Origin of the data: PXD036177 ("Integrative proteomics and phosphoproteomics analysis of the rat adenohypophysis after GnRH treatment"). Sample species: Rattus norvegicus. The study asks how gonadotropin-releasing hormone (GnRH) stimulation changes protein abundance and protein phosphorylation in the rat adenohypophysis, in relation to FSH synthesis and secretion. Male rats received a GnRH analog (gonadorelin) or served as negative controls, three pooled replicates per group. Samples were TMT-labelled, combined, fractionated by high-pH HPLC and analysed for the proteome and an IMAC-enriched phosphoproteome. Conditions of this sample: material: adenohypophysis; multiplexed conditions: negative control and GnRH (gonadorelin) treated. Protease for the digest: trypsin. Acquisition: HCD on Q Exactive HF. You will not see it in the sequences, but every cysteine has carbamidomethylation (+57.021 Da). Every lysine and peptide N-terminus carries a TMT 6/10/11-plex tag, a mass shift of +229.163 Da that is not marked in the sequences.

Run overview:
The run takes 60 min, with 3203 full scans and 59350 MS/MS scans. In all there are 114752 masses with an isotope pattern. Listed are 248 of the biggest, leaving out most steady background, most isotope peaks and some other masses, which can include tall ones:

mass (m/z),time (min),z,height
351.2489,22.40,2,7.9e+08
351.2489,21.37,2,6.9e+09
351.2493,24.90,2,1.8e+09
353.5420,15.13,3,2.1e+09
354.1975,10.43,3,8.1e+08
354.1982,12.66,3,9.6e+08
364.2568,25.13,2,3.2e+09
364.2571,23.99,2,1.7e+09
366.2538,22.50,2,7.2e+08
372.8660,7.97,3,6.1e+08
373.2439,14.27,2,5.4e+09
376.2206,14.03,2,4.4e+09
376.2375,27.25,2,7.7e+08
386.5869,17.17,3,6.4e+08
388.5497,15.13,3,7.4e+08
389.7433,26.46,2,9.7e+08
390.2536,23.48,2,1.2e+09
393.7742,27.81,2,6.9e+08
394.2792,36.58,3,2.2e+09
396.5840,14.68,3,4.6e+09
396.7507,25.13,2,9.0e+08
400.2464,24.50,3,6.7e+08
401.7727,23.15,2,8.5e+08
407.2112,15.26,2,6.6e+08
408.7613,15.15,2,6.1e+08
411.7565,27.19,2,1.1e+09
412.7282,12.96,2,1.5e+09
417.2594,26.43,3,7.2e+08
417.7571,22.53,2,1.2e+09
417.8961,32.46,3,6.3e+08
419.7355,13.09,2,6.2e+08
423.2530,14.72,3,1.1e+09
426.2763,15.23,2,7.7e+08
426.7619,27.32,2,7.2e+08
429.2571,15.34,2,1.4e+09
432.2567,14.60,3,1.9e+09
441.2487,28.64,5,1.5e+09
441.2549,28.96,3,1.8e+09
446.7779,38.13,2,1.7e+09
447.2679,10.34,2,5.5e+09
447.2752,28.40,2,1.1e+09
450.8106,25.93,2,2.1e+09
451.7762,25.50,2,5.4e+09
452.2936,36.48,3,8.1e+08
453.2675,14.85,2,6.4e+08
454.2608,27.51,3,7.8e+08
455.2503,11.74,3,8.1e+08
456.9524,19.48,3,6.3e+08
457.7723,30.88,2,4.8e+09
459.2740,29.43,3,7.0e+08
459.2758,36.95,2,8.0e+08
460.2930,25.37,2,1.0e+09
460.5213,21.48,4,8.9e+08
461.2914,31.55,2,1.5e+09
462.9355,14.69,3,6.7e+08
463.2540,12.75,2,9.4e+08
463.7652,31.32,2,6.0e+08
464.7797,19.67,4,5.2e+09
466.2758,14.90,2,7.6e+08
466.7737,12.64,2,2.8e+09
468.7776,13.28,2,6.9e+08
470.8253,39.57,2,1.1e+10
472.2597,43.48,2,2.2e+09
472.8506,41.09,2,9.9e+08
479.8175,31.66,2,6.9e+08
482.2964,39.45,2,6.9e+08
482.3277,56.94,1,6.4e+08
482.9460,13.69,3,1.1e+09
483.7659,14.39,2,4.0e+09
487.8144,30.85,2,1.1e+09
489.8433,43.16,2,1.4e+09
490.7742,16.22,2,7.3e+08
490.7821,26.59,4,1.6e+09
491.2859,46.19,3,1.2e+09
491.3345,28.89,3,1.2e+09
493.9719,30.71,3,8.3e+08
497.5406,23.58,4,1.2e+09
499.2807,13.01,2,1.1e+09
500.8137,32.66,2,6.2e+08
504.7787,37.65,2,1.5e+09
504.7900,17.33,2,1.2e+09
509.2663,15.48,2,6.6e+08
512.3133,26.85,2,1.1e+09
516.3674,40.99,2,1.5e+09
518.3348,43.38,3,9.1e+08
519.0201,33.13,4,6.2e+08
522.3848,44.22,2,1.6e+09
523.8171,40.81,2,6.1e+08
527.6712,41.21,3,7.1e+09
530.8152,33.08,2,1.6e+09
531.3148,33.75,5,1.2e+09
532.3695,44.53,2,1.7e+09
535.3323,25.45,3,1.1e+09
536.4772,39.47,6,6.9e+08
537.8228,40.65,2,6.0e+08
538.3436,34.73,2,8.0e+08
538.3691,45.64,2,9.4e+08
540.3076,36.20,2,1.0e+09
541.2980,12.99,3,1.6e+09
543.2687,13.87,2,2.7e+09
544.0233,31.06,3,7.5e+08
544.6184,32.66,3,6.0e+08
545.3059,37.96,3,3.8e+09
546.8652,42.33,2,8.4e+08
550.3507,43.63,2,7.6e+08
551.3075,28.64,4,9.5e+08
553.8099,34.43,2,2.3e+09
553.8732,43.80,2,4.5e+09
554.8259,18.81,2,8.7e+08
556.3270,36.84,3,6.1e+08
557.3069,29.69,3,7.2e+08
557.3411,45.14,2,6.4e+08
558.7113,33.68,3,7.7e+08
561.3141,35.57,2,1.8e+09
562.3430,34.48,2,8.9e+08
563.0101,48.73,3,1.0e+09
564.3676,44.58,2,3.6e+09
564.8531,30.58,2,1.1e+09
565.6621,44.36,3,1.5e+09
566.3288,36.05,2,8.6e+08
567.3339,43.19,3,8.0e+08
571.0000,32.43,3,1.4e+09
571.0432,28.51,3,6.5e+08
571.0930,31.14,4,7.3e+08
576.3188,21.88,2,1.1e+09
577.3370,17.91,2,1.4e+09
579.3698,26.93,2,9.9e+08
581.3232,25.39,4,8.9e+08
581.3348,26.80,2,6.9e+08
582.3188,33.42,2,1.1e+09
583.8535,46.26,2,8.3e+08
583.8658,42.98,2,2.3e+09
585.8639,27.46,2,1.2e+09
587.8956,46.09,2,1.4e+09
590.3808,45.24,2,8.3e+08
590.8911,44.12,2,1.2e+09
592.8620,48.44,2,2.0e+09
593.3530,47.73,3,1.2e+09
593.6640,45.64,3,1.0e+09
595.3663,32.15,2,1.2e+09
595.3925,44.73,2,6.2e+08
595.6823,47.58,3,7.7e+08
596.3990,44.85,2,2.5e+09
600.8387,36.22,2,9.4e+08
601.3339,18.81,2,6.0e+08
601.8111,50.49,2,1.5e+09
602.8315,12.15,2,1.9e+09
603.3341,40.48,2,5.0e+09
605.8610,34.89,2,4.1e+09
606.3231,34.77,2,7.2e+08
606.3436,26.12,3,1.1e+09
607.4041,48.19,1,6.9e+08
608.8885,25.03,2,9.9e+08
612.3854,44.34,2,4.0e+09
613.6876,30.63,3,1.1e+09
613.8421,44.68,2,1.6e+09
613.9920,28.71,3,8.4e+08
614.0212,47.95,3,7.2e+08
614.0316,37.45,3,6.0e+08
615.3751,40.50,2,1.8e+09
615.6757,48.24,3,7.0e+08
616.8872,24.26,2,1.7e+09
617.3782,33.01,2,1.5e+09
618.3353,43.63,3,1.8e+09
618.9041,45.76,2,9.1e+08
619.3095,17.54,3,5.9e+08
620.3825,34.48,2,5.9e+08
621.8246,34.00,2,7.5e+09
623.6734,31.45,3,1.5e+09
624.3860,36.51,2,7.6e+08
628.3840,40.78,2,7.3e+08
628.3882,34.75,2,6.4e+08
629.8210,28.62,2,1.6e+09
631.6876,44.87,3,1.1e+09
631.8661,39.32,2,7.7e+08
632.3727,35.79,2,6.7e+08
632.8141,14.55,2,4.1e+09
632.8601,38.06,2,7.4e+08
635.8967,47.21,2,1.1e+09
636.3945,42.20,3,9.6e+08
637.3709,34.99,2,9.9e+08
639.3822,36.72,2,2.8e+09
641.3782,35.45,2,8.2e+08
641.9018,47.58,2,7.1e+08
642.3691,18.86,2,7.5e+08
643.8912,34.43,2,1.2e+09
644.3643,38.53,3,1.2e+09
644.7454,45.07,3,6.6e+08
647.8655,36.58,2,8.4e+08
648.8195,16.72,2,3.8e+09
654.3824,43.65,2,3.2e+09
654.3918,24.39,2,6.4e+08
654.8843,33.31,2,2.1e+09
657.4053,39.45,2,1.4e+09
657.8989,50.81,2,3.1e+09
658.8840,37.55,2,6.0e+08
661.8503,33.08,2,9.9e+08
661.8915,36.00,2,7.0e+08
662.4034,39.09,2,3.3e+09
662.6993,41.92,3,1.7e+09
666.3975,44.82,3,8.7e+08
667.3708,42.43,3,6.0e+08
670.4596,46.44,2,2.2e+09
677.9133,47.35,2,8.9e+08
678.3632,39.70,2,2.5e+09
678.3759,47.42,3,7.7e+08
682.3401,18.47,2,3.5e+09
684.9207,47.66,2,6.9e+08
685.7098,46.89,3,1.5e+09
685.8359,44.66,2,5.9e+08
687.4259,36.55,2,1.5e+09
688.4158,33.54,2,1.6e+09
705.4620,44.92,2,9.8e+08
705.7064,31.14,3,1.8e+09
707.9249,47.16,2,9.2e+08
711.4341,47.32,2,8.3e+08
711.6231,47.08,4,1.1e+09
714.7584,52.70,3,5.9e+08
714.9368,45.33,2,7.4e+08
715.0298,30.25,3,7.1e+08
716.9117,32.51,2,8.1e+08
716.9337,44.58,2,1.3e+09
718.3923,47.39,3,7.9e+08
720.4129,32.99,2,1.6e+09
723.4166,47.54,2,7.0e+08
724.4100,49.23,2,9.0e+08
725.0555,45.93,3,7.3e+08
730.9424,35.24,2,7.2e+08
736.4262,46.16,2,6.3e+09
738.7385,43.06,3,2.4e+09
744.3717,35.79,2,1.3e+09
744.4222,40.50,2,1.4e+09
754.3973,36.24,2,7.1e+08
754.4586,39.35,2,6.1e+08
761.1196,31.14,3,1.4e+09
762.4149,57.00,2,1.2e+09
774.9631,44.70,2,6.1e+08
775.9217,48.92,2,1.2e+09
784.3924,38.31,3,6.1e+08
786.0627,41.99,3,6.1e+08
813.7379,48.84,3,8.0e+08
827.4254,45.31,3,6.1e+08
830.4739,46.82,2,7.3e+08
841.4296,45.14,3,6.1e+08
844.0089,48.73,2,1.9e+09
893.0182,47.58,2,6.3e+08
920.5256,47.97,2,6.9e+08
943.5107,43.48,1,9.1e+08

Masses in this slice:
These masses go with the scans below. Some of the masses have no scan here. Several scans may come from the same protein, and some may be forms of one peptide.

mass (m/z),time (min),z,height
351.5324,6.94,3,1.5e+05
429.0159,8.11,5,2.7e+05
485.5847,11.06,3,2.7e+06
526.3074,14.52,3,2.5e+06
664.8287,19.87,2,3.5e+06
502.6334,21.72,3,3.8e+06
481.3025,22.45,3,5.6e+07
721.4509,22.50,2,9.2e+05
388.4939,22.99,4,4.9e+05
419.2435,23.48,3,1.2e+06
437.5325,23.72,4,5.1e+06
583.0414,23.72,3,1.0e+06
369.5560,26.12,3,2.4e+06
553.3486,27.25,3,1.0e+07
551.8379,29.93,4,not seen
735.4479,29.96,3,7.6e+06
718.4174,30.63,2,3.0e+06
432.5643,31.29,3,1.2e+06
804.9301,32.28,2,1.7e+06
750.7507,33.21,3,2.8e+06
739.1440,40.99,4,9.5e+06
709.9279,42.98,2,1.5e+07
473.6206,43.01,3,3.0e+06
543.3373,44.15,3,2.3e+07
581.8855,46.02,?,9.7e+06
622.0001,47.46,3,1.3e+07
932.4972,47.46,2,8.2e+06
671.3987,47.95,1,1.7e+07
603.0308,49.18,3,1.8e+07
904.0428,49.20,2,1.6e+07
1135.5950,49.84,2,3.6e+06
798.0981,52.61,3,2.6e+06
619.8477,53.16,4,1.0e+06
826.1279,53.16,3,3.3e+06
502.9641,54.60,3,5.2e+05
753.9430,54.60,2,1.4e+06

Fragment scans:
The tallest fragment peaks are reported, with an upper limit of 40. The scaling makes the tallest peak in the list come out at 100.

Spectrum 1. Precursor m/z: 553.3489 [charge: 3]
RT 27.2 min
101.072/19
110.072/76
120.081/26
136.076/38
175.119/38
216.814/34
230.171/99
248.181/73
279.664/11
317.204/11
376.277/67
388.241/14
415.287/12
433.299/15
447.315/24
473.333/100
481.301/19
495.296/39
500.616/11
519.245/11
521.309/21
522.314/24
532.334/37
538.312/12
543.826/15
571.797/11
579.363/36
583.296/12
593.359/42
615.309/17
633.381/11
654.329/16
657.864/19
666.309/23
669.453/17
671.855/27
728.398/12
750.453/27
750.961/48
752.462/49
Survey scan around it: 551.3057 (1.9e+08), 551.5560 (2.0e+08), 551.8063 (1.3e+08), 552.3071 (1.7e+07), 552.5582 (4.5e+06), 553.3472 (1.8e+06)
Top candidate: IKECPVPK
Estimated probability: 99%
Alternatives: none in contention
Explained peaks: 230.171: tag ion, 376.277: y(1), 415.287: b(3)^2, 473.333: y(2), 495.296: b(4)^2, 543.826: b(5)^2, 593.359: b(6)^2, 633.381: b(7)-NH3^2, 669.453: y(4)

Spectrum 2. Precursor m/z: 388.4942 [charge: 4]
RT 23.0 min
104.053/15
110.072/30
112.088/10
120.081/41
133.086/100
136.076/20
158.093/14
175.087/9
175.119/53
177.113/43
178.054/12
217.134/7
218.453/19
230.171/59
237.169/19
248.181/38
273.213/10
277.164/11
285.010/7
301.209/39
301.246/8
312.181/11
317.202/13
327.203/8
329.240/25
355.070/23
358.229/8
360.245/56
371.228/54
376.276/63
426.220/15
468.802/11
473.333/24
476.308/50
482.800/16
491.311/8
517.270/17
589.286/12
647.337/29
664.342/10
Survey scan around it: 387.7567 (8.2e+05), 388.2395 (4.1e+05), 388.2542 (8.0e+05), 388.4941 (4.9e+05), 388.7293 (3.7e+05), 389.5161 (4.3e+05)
Top candidate: KFTENPK
Estimated probability: 95%
Alternatives: none in contention
Explained peaks: 120.081: immonium F, 230.171: tag ion, 237.169: y(2)^2, 376.276: y(1), 473.333: y(2), 482.800: b(4)^2

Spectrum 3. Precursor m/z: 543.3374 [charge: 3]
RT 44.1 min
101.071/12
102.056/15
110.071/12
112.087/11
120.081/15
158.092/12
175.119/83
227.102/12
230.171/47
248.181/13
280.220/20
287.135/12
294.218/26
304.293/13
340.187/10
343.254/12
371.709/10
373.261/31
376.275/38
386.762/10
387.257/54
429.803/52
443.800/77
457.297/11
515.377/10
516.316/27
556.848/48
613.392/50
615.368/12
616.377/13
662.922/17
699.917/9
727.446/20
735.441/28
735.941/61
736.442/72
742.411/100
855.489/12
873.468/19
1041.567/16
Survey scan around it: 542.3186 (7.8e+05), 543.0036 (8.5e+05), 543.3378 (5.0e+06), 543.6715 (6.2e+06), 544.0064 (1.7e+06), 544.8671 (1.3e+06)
Top candidate: KWLPELVER
Estimated probability: 99%
Alternatives: none in contention
Explained peaks: 102.056: immonium E, 112.087: immonium R-NH3, 158.092: y(1)-NH3, 175.119: y(1), 227.102: int(PE), 230.171: tag ion, 287.135: y(2)-NH3, 294.218: b(1)^2, 340.187: int(LPE), 371.709: y(6)^2, 387.257: b(2)^2, 443.800: b(3)^2, 516.316: y(4), 556.848: b(5)^2, 613.392: b(6)^2, 662.922: b(7)^2, 727.446: b(8)^2, 742.411: y(6), 855.489: y(7), 1041.567: y(8)

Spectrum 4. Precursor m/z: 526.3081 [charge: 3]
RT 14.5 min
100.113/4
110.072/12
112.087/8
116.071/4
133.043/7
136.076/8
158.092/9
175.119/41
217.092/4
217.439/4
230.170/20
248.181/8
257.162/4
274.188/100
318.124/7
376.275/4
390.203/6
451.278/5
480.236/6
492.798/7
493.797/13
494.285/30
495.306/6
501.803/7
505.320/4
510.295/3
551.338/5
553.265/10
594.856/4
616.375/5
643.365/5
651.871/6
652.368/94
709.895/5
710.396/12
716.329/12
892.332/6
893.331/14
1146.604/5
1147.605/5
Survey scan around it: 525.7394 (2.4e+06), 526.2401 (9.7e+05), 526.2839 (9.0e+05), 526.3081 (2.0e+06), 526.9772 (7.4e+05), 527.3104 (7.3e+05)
Top candidate: KQGETVSDVR
Estimated probability: 99%
Alternatives: none in contention
Explained peaks: 112.087: immonium R-NH3, 158.092: y(1)-NH3, 175.119: y(1), 230.170: tag ion, 257.162: y(2)-NH3, 274.188: y(2), 451.278: b(4)^2, 492.798: b(5)-H2O^2, 501.803: b(5)^2, 551.338: b(6)^2, 594.856: b(7)^2, 643.365: b(8)-H2O^2, 652.368: b(8)^2

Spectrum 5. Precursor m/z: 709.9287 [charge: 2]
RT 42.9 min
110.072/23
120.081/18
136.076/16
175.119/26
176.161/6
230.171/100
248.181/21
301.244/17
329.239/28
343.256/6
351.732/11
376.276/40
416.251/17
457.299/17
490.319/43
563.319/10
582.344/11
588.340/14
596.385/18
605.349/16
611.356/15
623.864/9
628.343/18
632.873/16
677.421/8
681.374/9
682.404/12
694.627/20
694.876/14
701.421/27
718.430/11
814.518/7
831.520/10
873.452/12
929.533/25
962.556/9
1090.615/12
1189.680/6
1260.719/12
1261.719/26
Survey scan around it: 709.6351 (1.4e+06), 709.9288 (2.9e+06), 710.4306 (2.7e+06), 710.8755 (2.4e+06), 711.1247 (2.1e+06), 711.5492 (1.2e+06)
Top candidate: VQMLIDNK
Estimated probability: 99%
Alternatives: none in contention
Explained peaks: 230.171: tag ion, 301.244: a(1), 329.239: b(1), 376.276: y(1), 457.299: b(2), 490.319: y(2), 588.340: b(3), 605.349: y(3), 701.421: b(4), 718.430: y(4), 831.520: y(5), 929.533: b(6), 962.556: y(6), 1090.615: y(7)

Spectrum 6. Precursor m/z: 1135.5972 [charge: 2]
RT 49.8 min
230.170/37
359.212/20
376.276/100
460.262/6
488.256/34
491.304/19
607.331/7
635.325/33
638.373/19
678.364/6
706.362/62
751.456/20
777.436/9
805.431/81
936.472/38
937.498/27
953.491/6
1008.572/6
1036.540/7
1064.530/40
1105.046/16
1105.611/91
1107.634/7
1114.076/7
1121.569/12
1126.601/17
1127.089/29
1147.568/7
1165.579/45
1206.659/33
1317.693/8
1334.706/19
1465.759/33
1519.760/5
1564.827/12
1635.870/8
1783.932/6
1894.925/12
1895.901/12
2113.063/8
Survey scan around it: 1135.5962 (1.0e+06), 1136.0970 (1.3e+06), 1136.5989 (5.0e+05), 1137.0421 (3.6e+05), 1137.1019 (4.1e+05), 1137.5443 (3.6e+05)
Top candidate: EEFAVMQTPAGELFDK
Estimated probability: 99%
Alternatives: none in contention
Explained peaks: 230.170: tag ion, 359.212: b(1), 376.276: y(1), 460.262: a(2), 488.256: b(2), 491.304: y(2), 607.331: a(3), 635.325: b(3), 638.373: y(3), 678.364: a(4), 706.362: b(4), 751.456: y(4), 777.436: a(5), 805.431: b(5), 936.472: b(6), 1036.540: a(7), 1064.530: b(7), 1105.611: y(8), 1127.089: p-NH3^2, 1147.568: b(8)-H2O, 1165.579: b(8), 1206.659: y(9), 1317.693: y(10)-NH3, 1334.706: y(10), 1465.759: y(11), 1564.827: y(12), 1635.870: y(13), 1894.925: b(15)

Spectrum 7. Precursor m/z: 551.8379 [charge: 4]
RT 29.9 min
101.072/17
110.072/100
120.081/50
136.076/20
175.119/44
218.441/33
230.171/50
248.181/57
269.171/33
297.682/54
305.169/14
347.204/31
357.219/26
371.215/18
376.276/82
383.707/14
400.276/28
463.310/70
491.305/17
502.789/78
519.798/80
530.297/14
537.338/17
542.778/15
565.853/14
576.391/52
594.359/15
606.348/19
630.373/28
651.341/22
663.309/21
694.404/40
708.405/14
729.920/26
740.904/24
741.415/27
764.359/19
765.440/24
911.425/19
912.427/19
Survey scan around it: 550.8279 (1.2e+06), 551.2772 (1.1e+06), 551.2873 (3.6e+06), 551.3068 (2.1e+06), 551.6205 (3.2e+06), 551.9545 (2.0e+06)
Top candidate: KQGGITSEQAAVISK
Estimated probability: 99%
Alternatives: none in contention
Explained peaks: 101.072: immonium Q, 230.171: tag ion, 376.276: y(1), 463.310: y(2), 565.853: b(7)^2, 576.391: y(3), 630.373: b(8)^2, 694.404: b(9)^2, 708.405: y(12)-NH3^2, 729.920: b(10)^2, 765.440: b(11)^2

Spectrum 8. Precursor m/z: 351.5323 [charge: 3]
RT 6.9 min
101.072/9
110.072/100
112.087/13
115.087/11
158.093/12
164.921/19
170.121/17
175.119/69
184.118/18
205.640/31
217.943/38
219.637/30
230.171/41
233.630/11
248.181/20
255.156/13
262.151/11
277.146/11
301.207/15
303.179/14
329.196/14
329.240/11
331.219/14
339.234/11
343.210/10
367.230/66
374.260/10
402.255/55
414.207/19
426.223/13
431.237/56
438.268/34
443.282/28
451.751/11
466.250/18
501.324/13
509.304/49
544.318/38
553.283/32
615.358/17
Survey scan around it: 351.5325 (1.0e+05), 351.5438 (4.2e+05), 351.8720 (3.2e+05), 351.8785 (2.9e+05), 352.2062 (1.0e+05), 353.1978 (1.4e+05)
Top candidate: VNPSNHR
Estimated probability: 85%
Alternatives: another sequence or form, probability 15%
Explained peaks: 110.072: immonium H, 112.087: immonium R-NH3, 158.093: y(1)-NH3, 175.119: y(1), 230.171: tag ion, 329.240: b(1), 426.223: y(3), 443.282: b(2)
Probable second peptide in the scan: HAAIQQR/3 at m/z 351.54, with 303.179: y(2), 431.237: y(3), 438.268: b(2), 509.304: b(3), 544.318: y(4), 615.358: y(5)

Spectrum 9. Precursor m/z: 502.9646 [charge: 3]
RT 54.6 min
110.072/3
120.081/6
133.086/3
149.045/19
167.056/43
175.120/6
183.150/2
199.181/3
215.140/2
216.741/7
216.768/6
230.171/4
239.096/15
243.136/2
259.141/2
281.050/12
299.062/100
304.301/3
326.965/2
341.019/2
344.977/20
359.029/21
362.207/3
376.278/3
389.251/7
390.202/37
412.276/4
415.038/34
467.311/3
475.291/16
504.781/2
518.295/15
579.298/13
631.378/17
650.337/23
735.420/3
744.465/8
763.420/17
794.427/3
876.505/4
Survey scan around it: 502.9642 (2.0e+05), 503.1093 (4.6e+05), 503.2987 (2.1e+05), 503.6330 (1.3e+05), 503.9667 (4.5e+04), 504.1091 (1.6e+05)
Top candidate: SFDALLIELTR
Estimated probability: 99%
Alternatives: none in contention
Explained peaks: 120.081: immonium F, 175.120: y(1), 230.171: tag ion, 259.141: y(2)-NH3, 389.251: y(3), 518.295: y(4), 579.298: b(3), 631.378: y(5), 650.337: b(4), 744.465: y(6), 763.420: b(5), 876.505: b(6)

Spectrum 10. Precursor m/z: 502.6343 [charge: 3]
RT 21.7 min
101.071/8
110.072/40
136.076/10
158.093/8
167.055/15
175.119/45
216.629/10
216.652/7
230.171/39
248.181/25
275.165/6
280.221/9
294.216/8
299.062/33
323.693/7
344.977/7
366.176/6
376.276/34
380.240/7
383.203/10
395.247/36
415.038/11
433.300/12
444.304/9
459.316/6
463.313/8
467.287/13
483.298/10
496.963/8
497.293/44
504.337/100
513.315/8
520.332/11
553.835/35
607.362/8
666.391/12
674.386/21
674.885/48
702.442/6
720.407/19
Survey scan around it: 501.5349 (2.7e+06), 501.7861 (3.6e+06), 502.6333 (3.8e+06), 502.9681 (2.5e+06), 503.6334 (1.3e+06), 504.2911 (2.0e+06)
Top candidate: KNYELPQR
Estimated probability: 98%
Alternatives: none in contention
Explained peaks: 101.071: immonium Q, 136.076: immonium Y, 158.093: y(1)-NH3, 175.119: y(1), 230.171: tag ion, 294.216: b(1)^2, 383.203: y(3)-NH3, 496.963: p-NH3^3, 497.293: b(4)^2, 513.315: y(4), 553.835: b(5)^2, 666.391: b(7)^2

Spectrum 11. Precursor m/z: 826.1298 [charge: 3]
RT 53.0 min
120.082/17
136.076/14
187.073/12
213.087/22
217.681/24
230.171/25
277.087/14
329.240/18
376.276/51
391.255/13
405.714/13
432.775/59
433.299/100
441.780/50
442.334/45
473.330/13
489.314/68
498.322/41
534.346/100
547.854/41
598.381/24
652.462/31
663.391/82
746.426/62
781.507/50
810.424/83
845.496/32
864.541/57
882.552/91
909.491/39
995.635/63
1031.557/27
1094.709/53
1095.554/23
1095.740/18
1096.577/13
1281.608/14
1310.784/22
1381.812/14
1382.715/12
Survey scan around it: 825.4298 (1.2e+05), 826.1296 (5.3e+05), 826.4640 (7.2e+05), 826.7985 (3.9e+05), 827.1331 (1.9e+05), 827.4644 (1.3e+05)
Top candidate: VLPLETLVTDAGEVM[Oxidation]ETGK
Estimated probability: 99%
Alternatives: none in contention
Explained peaks: 187.073: int(DA), 230.171: tag ion, 277.087: int(M[Oxidation]E), 329.240: b(1), 376.276: y(1), 405.714: y(5)^2, 433.299: y(2), 534.346: y(3), 652.462: b(4), 663.391: y(4), 746.426: y(5)-CH4SO, 781.507: b(5), 810.424: y(5), 845.496: y(6)-CH4SO, 864.541: b(6)-H2O, 882.552: b(6), 909.491: y(6), 995.635: b(7), 1031.557: y(8)-CH4SO, 1094.709: b(8), 1095.554: y(8), 1281.608: y(10), 1310.784: b(10), 1381.812: b(11)

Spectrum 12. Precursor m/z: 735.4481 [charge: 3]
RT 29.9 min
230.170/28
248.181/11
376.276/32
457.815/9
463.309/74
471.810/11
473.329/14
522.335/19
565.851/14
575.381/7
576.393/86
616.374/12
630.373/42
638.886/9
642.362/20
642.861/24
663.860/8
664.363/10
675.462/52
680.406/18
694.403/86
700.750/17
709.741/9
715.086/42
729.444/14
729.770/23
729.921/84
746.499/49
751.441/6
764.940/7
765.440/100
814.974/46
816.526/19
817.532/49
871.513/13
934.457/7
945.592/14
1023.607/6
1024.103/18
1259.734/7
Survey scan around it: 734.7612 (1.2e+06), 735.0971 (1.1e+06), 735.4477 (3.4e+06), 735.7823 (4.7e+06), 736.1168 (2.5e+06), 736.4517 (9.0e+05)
Same neutral mass as scan 7, at another charge and at about the same time. Shared peaks include scan 7's b(7)^2, b(8)^2, b(9)^2, b(10)^2, b(11)^2, y(1), y(2) and y(3).
Top candidate: KQGGITSEQAAVISK
Estimated probability: 99%
Alternatives: none in contention
Explained peaks: 230.170: tag ion, 376.276: y(1), 463.309: y(2), 471.810: b(5)^2, 522.335: b(6)^2, 565.851: b(7)^2, 576.393: y(3), 630.373: b(8)^2, 675.462: y(4), 694.403: b(9)^2, 729.444: p-H2O^3, 729.770: p-NH3^3, 729.921: b(10)^2, 746.499: y(5), 765.440: b(11)^2, 814.974: b(12)^2, 817.532: y(6), 871.513: b(13)^2, 945.592: y(7), 1259.734: b(8)

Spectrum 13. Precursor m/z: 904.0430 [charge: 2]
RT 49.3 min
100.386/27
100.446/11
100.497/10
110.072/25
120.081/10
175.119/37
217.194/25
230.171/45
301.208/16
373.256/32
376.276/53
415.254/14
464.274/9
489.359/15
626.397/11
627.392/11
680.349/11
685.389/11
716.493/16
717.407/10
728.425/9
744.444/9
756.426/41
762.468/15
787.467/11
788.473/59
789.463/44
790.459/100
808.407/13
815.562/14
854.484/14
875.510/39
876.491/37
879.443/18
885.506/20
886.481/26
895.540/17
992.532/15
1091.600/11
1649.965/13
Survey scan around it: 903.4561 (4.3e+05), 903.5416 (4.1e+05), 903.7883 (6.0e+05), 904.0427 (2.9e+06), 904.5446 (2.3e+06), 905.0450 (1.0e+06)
Top candidate: AYSEQAIVNLLK
Estimated probability: 99%
Alternatives: none in contention
Explained peaks: 230.171: tag ion, 301.208: b(1), 376.276: y(1), 464.274: b(2), 489.359: y(2), 680.349: b(4), 716.493: y(4), 808.407: b(5), 815.562: y(5), 879.443: b(6), 895.540: p-NH3^2, 992.532: b(7), 1091.600: b(8)

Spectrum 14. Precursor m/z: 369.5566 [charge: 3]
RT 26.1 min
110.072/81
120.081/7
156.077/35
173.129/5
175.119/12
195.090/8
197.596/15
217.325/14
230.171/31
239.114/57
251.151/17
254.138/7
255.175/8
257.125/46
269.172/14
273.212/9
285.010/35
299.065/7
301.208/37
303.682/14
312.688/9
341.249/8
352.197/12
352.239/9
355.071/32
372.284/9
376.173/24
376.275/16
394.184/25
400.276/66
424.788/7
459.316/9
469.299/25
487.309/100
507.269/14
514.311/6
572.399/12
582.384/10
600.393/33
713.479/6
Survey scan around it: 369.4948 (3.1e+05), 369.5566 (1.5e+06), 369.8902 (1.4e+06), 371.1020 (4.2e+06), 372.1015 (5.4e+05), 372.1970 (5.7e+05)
Top candidate: AVSLLHTH
Estimated probability: 99%
Alternatives: none in contention
Explained peaks: 110.072: immonium H, 156.077: y(1), 197.596: y(3)^2, 230.171: tag ion, 239.114: y(2)-H2O, 251.151: int(LH), 254.138: y(4)^2, 257.125: y(2), 273.212: a(1), 301.208: b(1), 352.197: int(LHT), 372.284: a(2), 376.173: y(3)-H2O, 394.184: y(3), 400.276: b(2), 459.316: a(3), 469.299: b(3)-H2O, 487.309: b(3), 507.269: y(4), 572.399: a(4), 582.384: b(4)-H2O, 600.393: b(4), 713.479: b(5)

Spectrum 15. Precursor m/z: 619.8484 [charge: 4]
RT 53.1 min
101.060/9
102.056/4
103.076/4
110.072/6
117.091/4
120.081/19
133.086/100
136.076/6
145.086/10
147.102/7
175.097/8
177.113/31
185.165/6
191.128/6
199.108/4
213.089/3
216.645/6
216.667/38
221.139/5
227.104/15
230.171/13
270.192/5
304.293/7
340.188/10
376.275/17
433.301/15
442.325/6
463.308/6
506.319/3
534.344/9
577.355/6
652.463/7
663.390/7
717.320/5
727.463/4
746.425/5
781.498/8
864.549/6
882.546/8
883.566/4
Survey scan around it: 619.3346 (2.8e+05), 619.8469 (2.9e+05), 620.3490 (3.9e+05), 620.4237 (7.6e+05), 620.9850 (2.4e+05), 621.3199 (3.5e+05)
Same neutral mass as scan 11, at another charge and at about the same time. The peaks in common include that scan's b(4), b(5), b(6), y(1), y(2), y(3) and y(4).
Top candidate: VLPLETLVTDAGEVM[Oxidation]ETGK
Estimated probability: 90%
Alternatives: none in contention
Explained peaks: 102.056: immonium E, 230.171: tag ion, 376.275: y(1), 433.301: y(2), 442.325: b(2), 534.344: y(3), 652.463: b(4), 663.390: y(4), 746.425: y(5)-CH4SO, 781.498: b(5), 864.549: b(6)-H2O, 882.546: b(6)

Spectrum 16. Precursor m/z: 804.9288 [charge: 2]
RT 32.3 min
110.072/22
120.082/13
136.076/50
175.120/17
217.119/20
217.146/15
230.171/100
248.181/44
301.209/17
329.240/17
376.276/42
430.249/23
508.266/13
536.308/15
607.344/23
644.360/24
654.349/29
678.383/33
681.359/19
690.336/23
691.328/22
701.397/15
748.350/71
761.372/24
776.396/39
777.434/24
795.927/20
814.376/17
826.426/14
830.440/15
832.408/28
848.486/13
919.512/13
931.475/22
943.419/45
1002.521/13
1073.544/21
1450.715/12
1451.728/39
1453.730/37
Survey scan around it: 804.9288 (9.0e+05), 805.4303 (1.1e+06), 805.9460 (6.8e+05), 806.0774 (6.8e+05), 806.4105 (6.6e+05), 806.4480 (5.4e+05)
Top candidate: AEMEAAVAACK
Estimated probability: 99%
Alternatives: none in contention
Explained peaks: 230.171: tag ion, 301.209: b(1), 376.276: y(1), 430.249: b(2), 536.308: y(2), 607.344: y(3), 678.383: y(4), 690.336: b(4), 761.372: b(5), 795.927: p-H2O^2, 832.408: b(6), 848.486: y(6), 919.512: y(7), 931.475: b(7), 1002.521: b(8), 1073.544: b(9)

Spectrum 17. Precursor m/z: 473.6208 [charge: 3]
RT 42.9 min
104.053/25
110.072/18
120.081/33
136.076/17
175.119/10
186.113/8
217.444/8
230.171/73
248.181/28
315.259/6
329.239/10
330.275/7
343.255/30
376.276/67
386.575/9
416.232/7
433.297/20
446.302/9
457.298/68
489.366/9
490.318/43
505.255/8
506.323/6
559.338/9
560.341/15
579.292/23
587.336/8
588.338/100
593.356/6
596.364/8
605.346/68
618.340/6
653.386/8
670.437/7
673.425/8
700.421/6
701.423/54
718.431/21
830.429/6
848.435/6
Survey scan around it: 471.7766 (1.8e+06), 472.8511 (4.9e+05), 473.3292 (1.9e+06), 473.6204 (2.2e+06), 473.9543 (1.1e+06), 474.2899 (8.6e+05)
Same neutral mass as scan 5, in a different charge state and at about the same time. Shared peaks include that scan's b(1), b(2), b(3), b(4), y(1), y(2), y(3) and y(4).
Top candidate: VQMLIDNK
Estimated probability: 99%
Alternatives: none in contention
Explained peaks: 104.053: immonium M, 230.171: tag ion, 329.239: b(1), 376.276: y(1), 457.298: b(2), 490.318: y(2), 560.341: a(3), 587.336: y(3)-H2O, 588.338: b(3), 605.346: y(3), 673.425: a(4), 700.421: y(4)-H2O, 701.423: b(4), 718.431: y(4)

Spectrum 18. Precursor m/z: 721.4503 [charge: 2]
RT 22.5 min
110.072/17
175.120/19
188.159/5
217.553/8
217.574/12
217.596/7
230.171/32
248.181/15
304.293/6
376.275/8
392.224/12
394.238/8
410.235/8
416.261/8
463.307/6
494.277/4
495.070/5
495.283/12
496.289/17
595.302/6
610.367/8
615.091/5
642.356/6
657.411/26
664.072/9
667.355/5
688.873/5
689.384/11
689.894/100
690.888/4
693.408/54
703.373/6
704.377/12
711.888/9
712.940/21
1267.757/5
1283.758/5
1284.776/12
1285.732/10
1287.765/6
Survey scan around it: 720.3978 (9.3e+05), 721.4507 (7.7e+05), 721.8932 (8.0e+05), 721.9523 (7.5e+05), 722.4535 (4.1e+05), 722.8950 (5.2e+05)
Top candidate: NKVPELQR
Estimated probability: 90%
Alternatives: none in contention
Explained peaks: 175.120: y(1), 230.171: tag ion, 416.261: y(3), 642.356: y(5), 712.940: p-NH3^2, 1267.757: b(7)

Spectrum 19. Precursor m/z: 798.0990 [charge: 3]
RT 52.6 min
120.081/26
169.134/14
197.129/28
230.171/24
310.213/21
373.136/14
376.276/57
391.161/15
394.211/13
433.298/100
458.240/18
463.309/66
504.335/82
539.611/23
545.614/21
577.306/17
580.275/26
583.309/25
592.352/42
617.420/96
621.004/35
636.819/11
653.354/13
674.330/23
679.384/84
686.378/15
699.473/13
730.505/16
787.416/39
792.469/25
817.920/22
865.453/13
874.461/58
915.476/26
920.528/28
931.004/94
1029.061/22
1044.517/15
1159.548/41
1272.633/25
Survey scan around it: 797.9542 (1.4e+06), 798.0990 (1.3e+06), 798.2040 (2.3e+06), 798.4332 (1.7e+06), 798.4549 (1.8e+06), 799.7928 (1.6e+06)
Top candidate: SENNLQEDLFDQILAGK
Estimated probability: 99%
Alternatives: none in contention
Explained peaks: 120.081: immonium F, 230.171: tag ion, 373.136: int(QED), 376.276: y(1), 391.161: int(FDQ), 433.298: y(2), 504.335: y(3), 617.420: y(4), 674.330: b(4), 730.505: y(5), 787.416: b(5), 915.476: b(6), 1044.517: b(7), 1159.548: b(8), 1272.633: b(9)
Probable second peptide in the scan: AMESHKDEFTIIPVLVGALSESK/4 at m/z 797.95, with 463.309: y(2), 592.352: y(3), 679.384: y(4), 792.469: y(5), 920.528: y(7)

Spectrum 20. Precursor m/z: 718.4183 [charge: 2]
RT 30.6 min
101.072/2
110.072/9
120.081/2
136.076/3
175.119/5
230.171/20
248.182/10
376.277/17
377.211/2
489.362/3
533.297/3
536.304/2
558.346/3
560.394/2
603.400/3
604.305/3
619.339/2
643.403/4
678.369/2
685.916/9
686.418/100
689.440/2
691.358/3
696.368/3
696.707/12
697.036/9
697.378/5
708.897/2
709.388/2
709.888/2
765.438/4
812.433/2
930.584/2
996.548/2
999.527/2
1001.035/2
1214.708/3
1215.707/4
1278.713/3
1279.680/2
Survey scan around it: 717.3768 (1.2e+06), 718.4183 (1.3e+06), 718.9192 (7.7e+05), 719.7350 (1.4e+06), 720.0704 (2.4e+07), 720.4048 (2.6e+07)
Top candidate: M[Oxidation]EIQEAIK
Estimated probability: 90%
Alternatives: none in contention
Explained peaks: 101.072: immonium Q, 230.171: tag ion, 376.277: y(1), 377.211: b(1), 489.362: y(2), 560.394: y(3), 619.339: b(3), 686.418: p-CH4SO^2, 689.440: y(4), 812.433: b(5)-CH4SO, 930.584: y(6)

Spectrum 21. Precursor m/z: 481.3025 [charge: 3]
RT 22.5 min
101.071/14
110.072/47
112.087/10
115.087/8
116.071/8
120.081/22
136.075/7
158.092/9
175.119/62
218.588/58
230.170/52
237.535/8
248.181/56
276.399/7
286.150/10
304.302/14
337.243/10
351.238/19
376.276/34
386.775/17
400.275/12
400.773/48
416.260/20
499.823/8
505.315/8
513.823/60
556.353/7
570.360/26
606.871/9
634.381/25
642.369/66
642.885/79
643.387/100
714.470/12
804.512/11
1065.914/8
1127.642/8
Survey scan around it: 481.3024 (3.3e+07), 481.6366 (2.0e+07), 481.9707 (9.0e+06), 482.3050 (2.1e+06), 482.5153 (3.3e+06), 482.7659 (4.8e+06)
The same neutral mass as scan 18, at another charge and at about the same time. The peaks in common include that scan's y(1), y(3) and y(5).
Top candidate: NKVPELQR
Estimated probability: 95%
Alternatives: none in contention
Explained peaks: 101.071: immonium Q, 112.087: immonium R-NH3, 158.092: y(1)-NH3, 175.119: y(1), 230.170: tag ion, 286.150: y(2)-NH3, 351.238: b(2)^2, 400.773: b(3)^2, 416.260: y(3), 505.315: b(5)-NH3^2, 513.823: b(5)^2, 570.360: b(6)^2, 634.381: b(7)^2, 642.369: y(5)

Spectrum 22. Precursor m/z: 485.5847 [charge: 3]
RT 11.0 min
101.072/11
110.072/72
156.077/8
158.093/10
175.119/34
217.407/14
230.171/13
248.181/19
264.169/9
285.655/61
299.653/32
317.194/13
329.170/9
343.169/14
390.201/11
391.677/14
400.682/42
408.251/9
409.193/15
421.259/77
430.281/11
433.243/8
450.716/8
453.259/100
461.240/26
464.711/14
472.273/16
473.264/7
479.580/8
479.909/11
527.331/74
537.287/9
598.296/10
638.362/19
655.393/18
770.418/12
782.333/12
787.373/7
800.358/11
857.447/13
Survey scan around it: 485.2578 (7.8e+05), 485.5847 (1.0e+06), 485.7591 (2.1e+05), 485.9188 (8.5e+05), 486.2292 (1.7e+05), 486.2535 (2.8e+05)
Top candidate: CAHSDQPLAAR
Estimated probability: 99%
Alternatives: none in contention
Explained peaks: 101.072: immonium Q, 110.072: immonium H, 158.093: y(1)-NH3, 175.119: y(1), 230.171: tag ion, 264.169: y(5)^2, 299.653: b(3)^2, 317.194: y(3), 343.169: b(4)^2, 390.201: b(1), 391.677: b(5)-H2O^2, 400.682: b(5)^2, 430.281: y(4), 433.243: a(2), 461.240: b(2), 464.711: b(6)^2, 479.580: p-H2O^3, 479.909: p-NH3^3, 527.331: y(5), 598.296: b(3), 638.362: y(6)-NH3, 655.393: y(6), 770.418: y(7), 800.358: b(5), 857.447: y(8)

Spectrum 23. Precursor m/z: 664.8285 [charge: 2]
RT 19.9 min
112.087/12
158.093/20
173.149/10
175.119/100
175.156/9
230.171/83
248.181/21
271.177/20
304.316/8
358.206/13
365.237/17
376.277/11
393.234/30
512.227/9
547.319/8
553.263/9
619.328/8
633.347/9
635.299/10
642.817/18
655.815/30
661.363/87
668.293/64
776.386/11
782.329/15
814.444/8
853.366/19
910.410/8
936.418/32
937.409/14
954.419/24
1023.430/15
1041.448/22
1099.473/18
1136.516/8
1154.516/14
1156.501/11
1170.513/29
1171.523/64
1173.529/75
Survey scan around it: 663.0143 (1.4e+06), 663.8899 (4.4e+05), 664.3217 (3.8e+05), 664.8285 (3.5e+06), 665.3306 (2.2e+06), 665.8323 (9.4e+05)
Top candidate: YCDNATSLR
Estimated probability: 99%
Alternatives: none in contention
Explained peaks: 112.087: immonium R-NH3, 158.093: y(1)-NH3, 175.119: y(1), 230.171: tag ion, 271.177: y(2)-NH3, 358.206: y(3)-NH3, 365.237: a(1), 393.234: b(1), 547.319: y(5), 553.263: b(2), 655.815: p-H2O^2, 661.363: y(6), 668.293: b(3), 776.386: y(7), 782.329: b(4), 853.366: b(5), 936.418: y(8), 954.419: b(6), 1023.430: b(7)-H2O, 1041.448: b(7), 1136.516: b(8)-H2O, 1154.516: b(8)

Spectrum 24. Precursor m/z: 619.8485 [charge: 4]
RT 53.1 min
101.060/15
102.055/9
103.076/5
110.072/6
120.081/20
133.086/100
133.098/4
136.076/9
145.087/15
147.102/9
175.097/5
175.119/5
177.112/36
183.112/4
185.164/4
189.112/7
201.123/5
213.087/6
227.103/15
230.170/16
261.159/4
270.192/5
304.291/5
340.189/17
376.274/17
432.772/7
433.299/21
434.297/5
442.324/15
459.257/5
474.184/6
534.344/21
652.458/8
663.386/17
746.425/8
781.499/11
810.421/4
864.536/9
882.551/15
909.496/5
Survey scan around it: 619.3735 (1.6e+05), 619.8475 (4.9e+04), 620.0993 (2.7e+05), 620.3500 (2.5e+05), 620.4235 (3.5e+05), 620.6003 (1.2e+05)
The same precursor as scan 15 and at about the same time. Shared peaks include that scan's b(2), b(4), b(5), b(6), y(1), y(2), y(3) and y(4).
Top candidate: VLPLETLVTDAGEVM[Oxidation]ETGK
Estimated probability: 99%
Alternatives: none in contention
Explained peaks: 102.055: immonium E, 230.170: tag ion, 340.189: int(PLE), 376.274: y(1), 433.299: y(2), 442.324: b(2), 534.344: y(3), 652.458: b(4), 663.386: y(4), 746.425: y(5)-CH4SO, 781.499: b(5), 810.421: y(5), 864.536: b(6)-H2O, 882.551: b(6), 909.496: y(6)

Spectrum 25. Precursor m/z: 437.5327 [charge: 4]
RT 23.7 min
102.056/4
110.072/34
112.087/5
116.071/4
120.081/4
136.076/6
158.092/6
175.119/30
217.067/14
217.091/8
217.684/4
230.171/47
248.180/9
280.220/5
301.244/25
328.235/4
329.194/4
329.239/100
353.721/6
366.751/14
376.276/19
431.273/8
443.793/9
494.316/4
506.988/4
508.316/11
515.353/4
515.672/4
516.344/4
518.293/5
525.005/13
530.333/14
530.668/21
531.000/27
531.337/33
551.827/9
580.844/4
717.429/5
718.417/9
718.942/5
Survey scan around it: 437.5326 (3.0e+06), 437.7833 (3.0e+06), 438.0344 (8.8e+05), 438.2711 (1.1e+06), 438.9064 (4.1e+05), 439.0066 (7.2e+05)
Top candidate: KGIEESLKR
Estimated probability: 99%
Alternatives: none in contention
Explained peaks: 102.056: immonium E, 112.087: immonium R-NH3, 158.092: y(1)-NH3, 175.119: y(1), 230.171: tag ion, 366.751: y(4)^2, 431.273: y(5)^2, 443.793: b(4)^2, 508.316: b(5)^2, 515.353: y(2)-NH3, 525.005: b(8)^3, 551.827: b(6)^2, 580.844: y(8)^2

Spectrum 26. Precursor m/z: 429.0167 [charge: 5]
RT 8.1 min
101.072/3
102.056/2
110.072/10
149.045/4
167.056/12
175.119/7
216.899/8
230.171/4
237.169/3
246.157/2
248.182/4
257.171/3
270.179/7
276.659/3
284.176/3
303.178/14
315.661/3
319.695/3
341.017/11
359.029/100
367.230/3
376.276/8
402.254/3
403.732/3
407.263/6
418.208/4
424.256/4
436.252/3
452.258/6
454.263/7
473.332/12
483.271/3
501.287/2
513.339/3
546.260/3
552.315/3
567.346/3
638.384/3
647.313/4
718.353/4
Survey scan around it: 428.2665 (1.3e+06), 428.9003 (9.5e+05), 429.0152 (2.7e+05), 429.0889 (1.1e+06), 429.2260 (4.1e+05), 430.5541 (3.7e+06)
Top candidate: GHQPPPEM[Oxidation]AGHSLASSHR
Estimated probability: 60%
Alternatives: another sequence or form, probability 40%
Explained peaks: 101.072: immonium Q, 102.056: immonium E, 110.072: immonium H, 175.119: y(1), 230.171: tag ion, 276.659: b(3)^2, 424.256: b(2), 552.315: b(3)

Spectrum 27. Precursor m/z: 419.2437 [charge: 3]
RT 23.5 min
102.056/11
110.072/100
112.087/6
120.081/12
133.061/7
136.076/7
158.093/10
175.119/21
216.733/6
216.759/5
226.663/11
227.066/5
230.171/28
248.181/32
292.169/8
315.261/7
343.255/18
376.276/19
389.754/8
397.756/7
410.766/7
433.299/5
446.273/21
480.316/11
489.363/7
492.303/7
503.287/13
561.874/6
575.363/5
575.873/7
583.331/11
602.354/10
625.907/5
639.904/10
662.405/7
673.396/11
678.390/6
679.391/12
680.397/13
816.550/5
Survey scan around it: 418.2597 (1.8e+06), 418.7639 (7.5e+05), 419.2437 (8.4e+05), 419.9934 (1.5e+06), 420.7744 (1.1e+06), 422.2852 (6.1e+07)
Top candidate: LCVAHGITR
Estimated probability: 99%
Alternatives: none in contention
Explained peaks: 110.072: immonium H, 112.087: immonium R-NH3, 158.093: y(1)-NH3, 175.119: y(1), 230.171: tag ion, 292.169: y(5)^2, 315.261: a(1), 343.255: b(1), 446.273: y(4), 503.287: b(2), 583.331: y(5), 602.354: b(3), 673.396: b(4)

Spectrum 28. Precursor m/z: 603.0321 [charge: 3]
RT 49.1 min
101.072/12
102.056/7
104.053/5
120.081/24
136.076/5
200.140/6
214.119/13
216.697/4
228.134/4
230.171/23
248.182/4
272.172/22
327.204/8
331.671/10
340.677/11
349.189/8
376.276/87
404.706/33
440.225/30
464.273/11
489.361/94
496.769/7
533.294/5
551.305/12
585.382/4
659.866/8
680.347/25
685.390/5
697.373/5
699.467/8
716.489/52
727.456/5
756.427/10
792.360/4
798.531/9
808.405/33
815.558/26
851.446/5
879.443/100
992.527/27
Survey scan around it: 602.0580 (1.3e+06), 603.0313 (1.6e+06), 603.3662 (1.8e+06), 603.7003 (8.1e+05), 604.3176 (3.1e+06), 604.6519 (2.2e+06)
Same neutral mass as scan 13, at another charge and at about the same time. Recurring here: scan 13's b(4), b(5), b(6), b(7), y(1), y(2), y(4) and y(5).
Top candidate: AYSEQAIVNLLK
Estimated probability: 99%
Alternatives: none in contention
Explained peaks: 101.072: immonium Q, 102.056: immonium E, 136.076: immonium Y, 200.140: int(NL-CO), 214.119: int(VN), 228.134: int(NL), 230.171: tag ion, 327.204: int(IVN), 376.276: y(1), 464.273: b(2), 489.361: y(2), 533.294: b(3)-H2O, 551.305: b(3), 680.347: b(4), 699.467: y(4)-NH3, 716.489: y(4), 798.531: y(5)-NH3, 808.405: b(5), 815.558: y(5), 851.446: a(6), 879.443: b(6), 992.527: b(7)

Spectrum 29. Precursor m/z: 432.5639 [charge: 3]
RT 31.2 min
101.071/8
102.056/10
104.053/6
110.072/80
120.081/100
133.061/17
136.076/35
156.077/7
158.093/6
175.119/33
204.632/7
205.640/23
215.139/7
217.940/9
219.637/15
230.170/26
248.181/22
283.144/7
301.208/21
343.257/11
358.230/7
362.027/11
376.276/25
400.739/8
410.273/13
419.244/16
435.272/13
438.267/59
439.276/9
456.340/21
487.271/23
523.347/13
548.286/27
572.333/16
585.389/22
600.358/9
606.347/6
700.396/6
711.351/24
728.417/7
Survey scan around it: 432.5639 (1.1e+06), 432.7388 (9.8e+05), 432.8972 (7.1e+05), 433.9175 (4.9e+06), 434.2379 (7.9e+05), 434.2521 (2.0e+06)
Top candidate: AHFYEIMR
Estimated probability: 99%
Alternatives: none in contention
Explained peaks: 102.056: immonium E, 104.053: immonium M, 110.072: immonium H, 120.081: immonium F, 136.076: immonium Y, 158.093: y(1)-NH3, 175.119: y(1), 219.637: b(2)^2, 230.170: tag ion, 301.208: b(1), 410.273: a(2), 419.244: y(3), 438.267: b(2), 548.286: y(4), 711.351: y(5)

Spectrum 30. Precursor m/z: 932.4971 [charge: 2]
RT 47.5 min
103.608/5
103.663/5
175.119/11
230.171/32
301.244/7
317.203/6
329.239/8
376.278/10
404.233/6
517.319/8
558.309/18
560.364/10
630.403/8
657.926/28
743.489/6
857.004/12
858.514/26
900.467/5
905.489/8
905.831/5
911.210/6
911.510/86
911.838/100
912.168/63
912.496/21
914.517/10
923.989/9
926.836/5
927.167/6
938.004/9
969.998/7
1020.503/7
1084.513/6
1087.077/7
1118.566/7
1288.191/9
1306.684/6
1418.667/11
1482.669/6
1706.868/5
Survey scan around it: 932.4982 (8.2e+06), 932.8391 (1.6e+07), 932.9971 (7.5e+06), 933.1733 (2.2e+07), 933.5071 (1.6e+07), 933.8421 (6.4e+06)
Top candidate: VNDVNEFAPVFVER
Estimated probability: 90%
Alternatives: none in contention
Explained peaks: 175.119: y(1), 230.171: tag ion, 301.244: a(1), 329.239: b(1), 558.309: b(3), 900.467: b(6), 923.989: p-NH3^2, 1118.566: b(8), 1306.684: y(11)
Probable second peptide in the scan: SSILLDVKPWDDETDM[Oxidation]TK/3 at m/z 932.84, with 376.278: y(1), 404.233: b(2), 517.319: b(3), 630.403: b(4), 743.489: b(5), 858.514: b(6), 1482.669: y(10)

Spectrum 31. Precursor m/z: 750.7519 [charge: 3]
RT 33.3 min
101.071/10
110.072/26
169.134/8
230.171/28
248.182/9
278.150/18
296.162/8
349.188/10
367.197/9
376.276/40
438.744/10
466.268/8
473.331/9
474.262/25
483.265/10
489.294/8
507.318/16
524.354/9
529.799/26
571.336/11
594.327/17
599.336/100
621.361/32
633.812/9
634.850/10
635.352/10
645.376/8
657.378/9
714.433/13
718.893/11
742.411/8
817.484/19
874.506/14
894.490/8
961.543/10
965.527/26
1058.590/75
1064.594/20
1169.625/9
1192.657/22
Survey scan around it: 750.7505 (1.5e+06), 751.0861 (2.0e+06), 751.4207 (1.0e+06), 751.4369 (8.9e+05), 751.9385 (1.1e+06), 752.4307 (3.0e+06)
Top candidate: GPSQPPTAVQPSGPVNMK
Estimated probability: 99%
Alternatives: none in contention
Explained peaks: 101.071: immonium Q, 230.171: tag ion, 278.150: int(PPT-H2O), 296.162: int(PPT), 367.197: int(PPTA), 376.276: y(1), 466.268: int(PPTAV), 507.318: y(2), 529.799: y(8)^2, 594.327: int(PPTAVQ), 599.336: b(4), 621.361: y(3), 634.850: y(10)-NH3^2, 635.352: y(10)-NH3^2 M+1, 817.484: y(5), 874.506: y(6), 894.490: b(7), 961.543: y(7), 965.527: b(8), 1058.590: y(8), 1064.594: b(9), 1169.625: y(9)-NH3, 1192.657: b(10)

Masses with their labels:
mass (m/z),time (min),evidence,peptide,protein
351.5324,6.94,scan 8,VNPSNHR,Nedd4l
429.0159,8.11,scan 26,GHQPPPEM[Oxidation]AGHSLASSHR (uncertain),"Clstn3, if the peptide is right"
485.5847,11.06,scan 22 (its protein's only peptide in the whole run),CAHSDQPLAAR,Rapgef1 (rests on one peptide)
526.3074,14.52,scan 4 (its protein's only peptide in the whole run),KQGETVSDVR,Mlh1 (rests on one peptide)
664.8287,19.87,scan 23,YCDNATSLR,Cybb
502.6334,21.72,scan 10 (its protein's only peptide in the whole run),KNYELPQR,Odr4 (rests on one peptide)
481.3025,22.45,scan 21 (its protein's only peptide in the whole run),NKVPELQR,"Cytochrome c oxidase subunit 7A2-like, mitochondrial (A6H9M3) (rests on one peptide)"
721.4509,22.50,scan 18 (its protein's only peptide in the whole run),NKVPELQR,"Cytochrome c oxidase subunit 7A2-like, mitochondrial (A6H9M3) (rests on one peptide)"
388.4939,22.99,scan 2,KFTENPK,Hadh
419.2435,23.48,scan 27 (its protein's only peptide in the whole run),LCVAHGITR,Mup4l4 (rests on one peptide)
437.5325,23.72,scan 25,KGIEESLKR,Hadh
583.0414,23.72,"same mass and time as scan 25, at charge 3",KGIEESLKR,Hadh
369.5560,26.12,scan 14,AVSLLHTH,Gcn1
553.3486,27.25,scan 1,IKECPVPK,Cybb
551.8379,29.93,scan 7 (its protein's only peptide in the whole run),KQGGITSEQAAVISK,Commd1 (rests on one peptide)
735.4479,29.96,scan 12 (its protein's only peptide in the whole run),KQGGITSEQAAVISK,Commd1 (rests on one peptide)
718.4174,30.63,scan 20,M[Oxidation]EIQEAIK,Smarcd2
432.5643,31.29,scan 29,AHFYEIMR,Pnpla7
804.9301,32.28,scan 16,AEMEAAVAACK,Aldh6a1
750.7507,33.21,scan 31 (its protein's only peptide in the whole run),GPSQPPTAVQPSGPVNMK,Akap2 (rests on one peptide)
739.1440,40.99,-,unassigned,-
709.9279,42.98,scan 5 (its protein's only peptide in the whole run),VQMLIDNK,Sgsm2 (rests on one peptide)
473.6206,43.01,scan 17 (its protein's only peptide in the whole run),VQMLIDNK,Sgsm2 (rests on one peptide)
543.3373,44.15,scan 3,KWLPELVER,Aldh6a1
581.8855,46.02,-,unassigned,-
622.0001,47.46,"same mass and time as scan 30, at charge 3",VNDVNEFAPVFVER,Clstn3
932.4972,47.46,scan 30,VNDVNEFAPVFVER,Clstn3
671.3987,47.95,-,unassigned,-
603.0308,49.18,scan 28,AYSEQAIVNLLK,Gcn1
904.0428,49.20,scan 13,AYSEQAIVNLLK,Gcn1
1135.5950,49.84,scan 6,EEFAVMQTPAGELFDK,Gcn1
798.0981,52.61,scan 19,SENNLQEDLFDQILAGK,Dclk2
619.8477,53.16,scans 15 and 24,VLPLETLVTDAGEVM[Oxidation]ETGK,Gcn1
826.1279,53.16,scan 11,VLPLETLVTDAGEVM[Oxidation]ETGK,Gcn1
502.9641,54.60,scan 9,SFDALLIELTR,Dclk2
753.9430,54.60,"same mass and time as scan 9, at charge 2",SFDALLIELTR,Dclk2

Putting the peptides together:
- Scans 1 and 23: 2 peptides of NADPH oxidase 2 (Cybb, A0A9K3Y6N7). These scans cover residues 254-261 and 427-435 of its 570 residues.
- Scans 2 and 25: 2 peptides of Hydroxyacyl-coenzyme A dehydrogenase, mitochondrial (Hadh, Q9WVK7). These scans cover residues 68-76 and 81-87 of its 314 residues.
- Scans 3 and 16: 2 peptides of Methylmalonate-semialdehyde/malonate-semialdehyde dehydrogenase [acylating], mitochondrial (Aldh6a1, Q02253). These scans cover residues 77-87 and 331-339 of its 535 residues.
- Scans 6, 11, 13, 14, 15, 24 and 28: 4 peptides of Stalled ribosome sensor GCN1 (Gcn1, F1LRI5). These scans cover residues 617-635, 761-776, 950-957 and 2610-2621 of its 2671 residues.
- Scans 9 and 19: 2 peptides of Serine/threonine-protein kinase DCLK2 (Dclk2, Q5MPA9). These scans cover residues 98-108 and 608-624 of its 767 residues.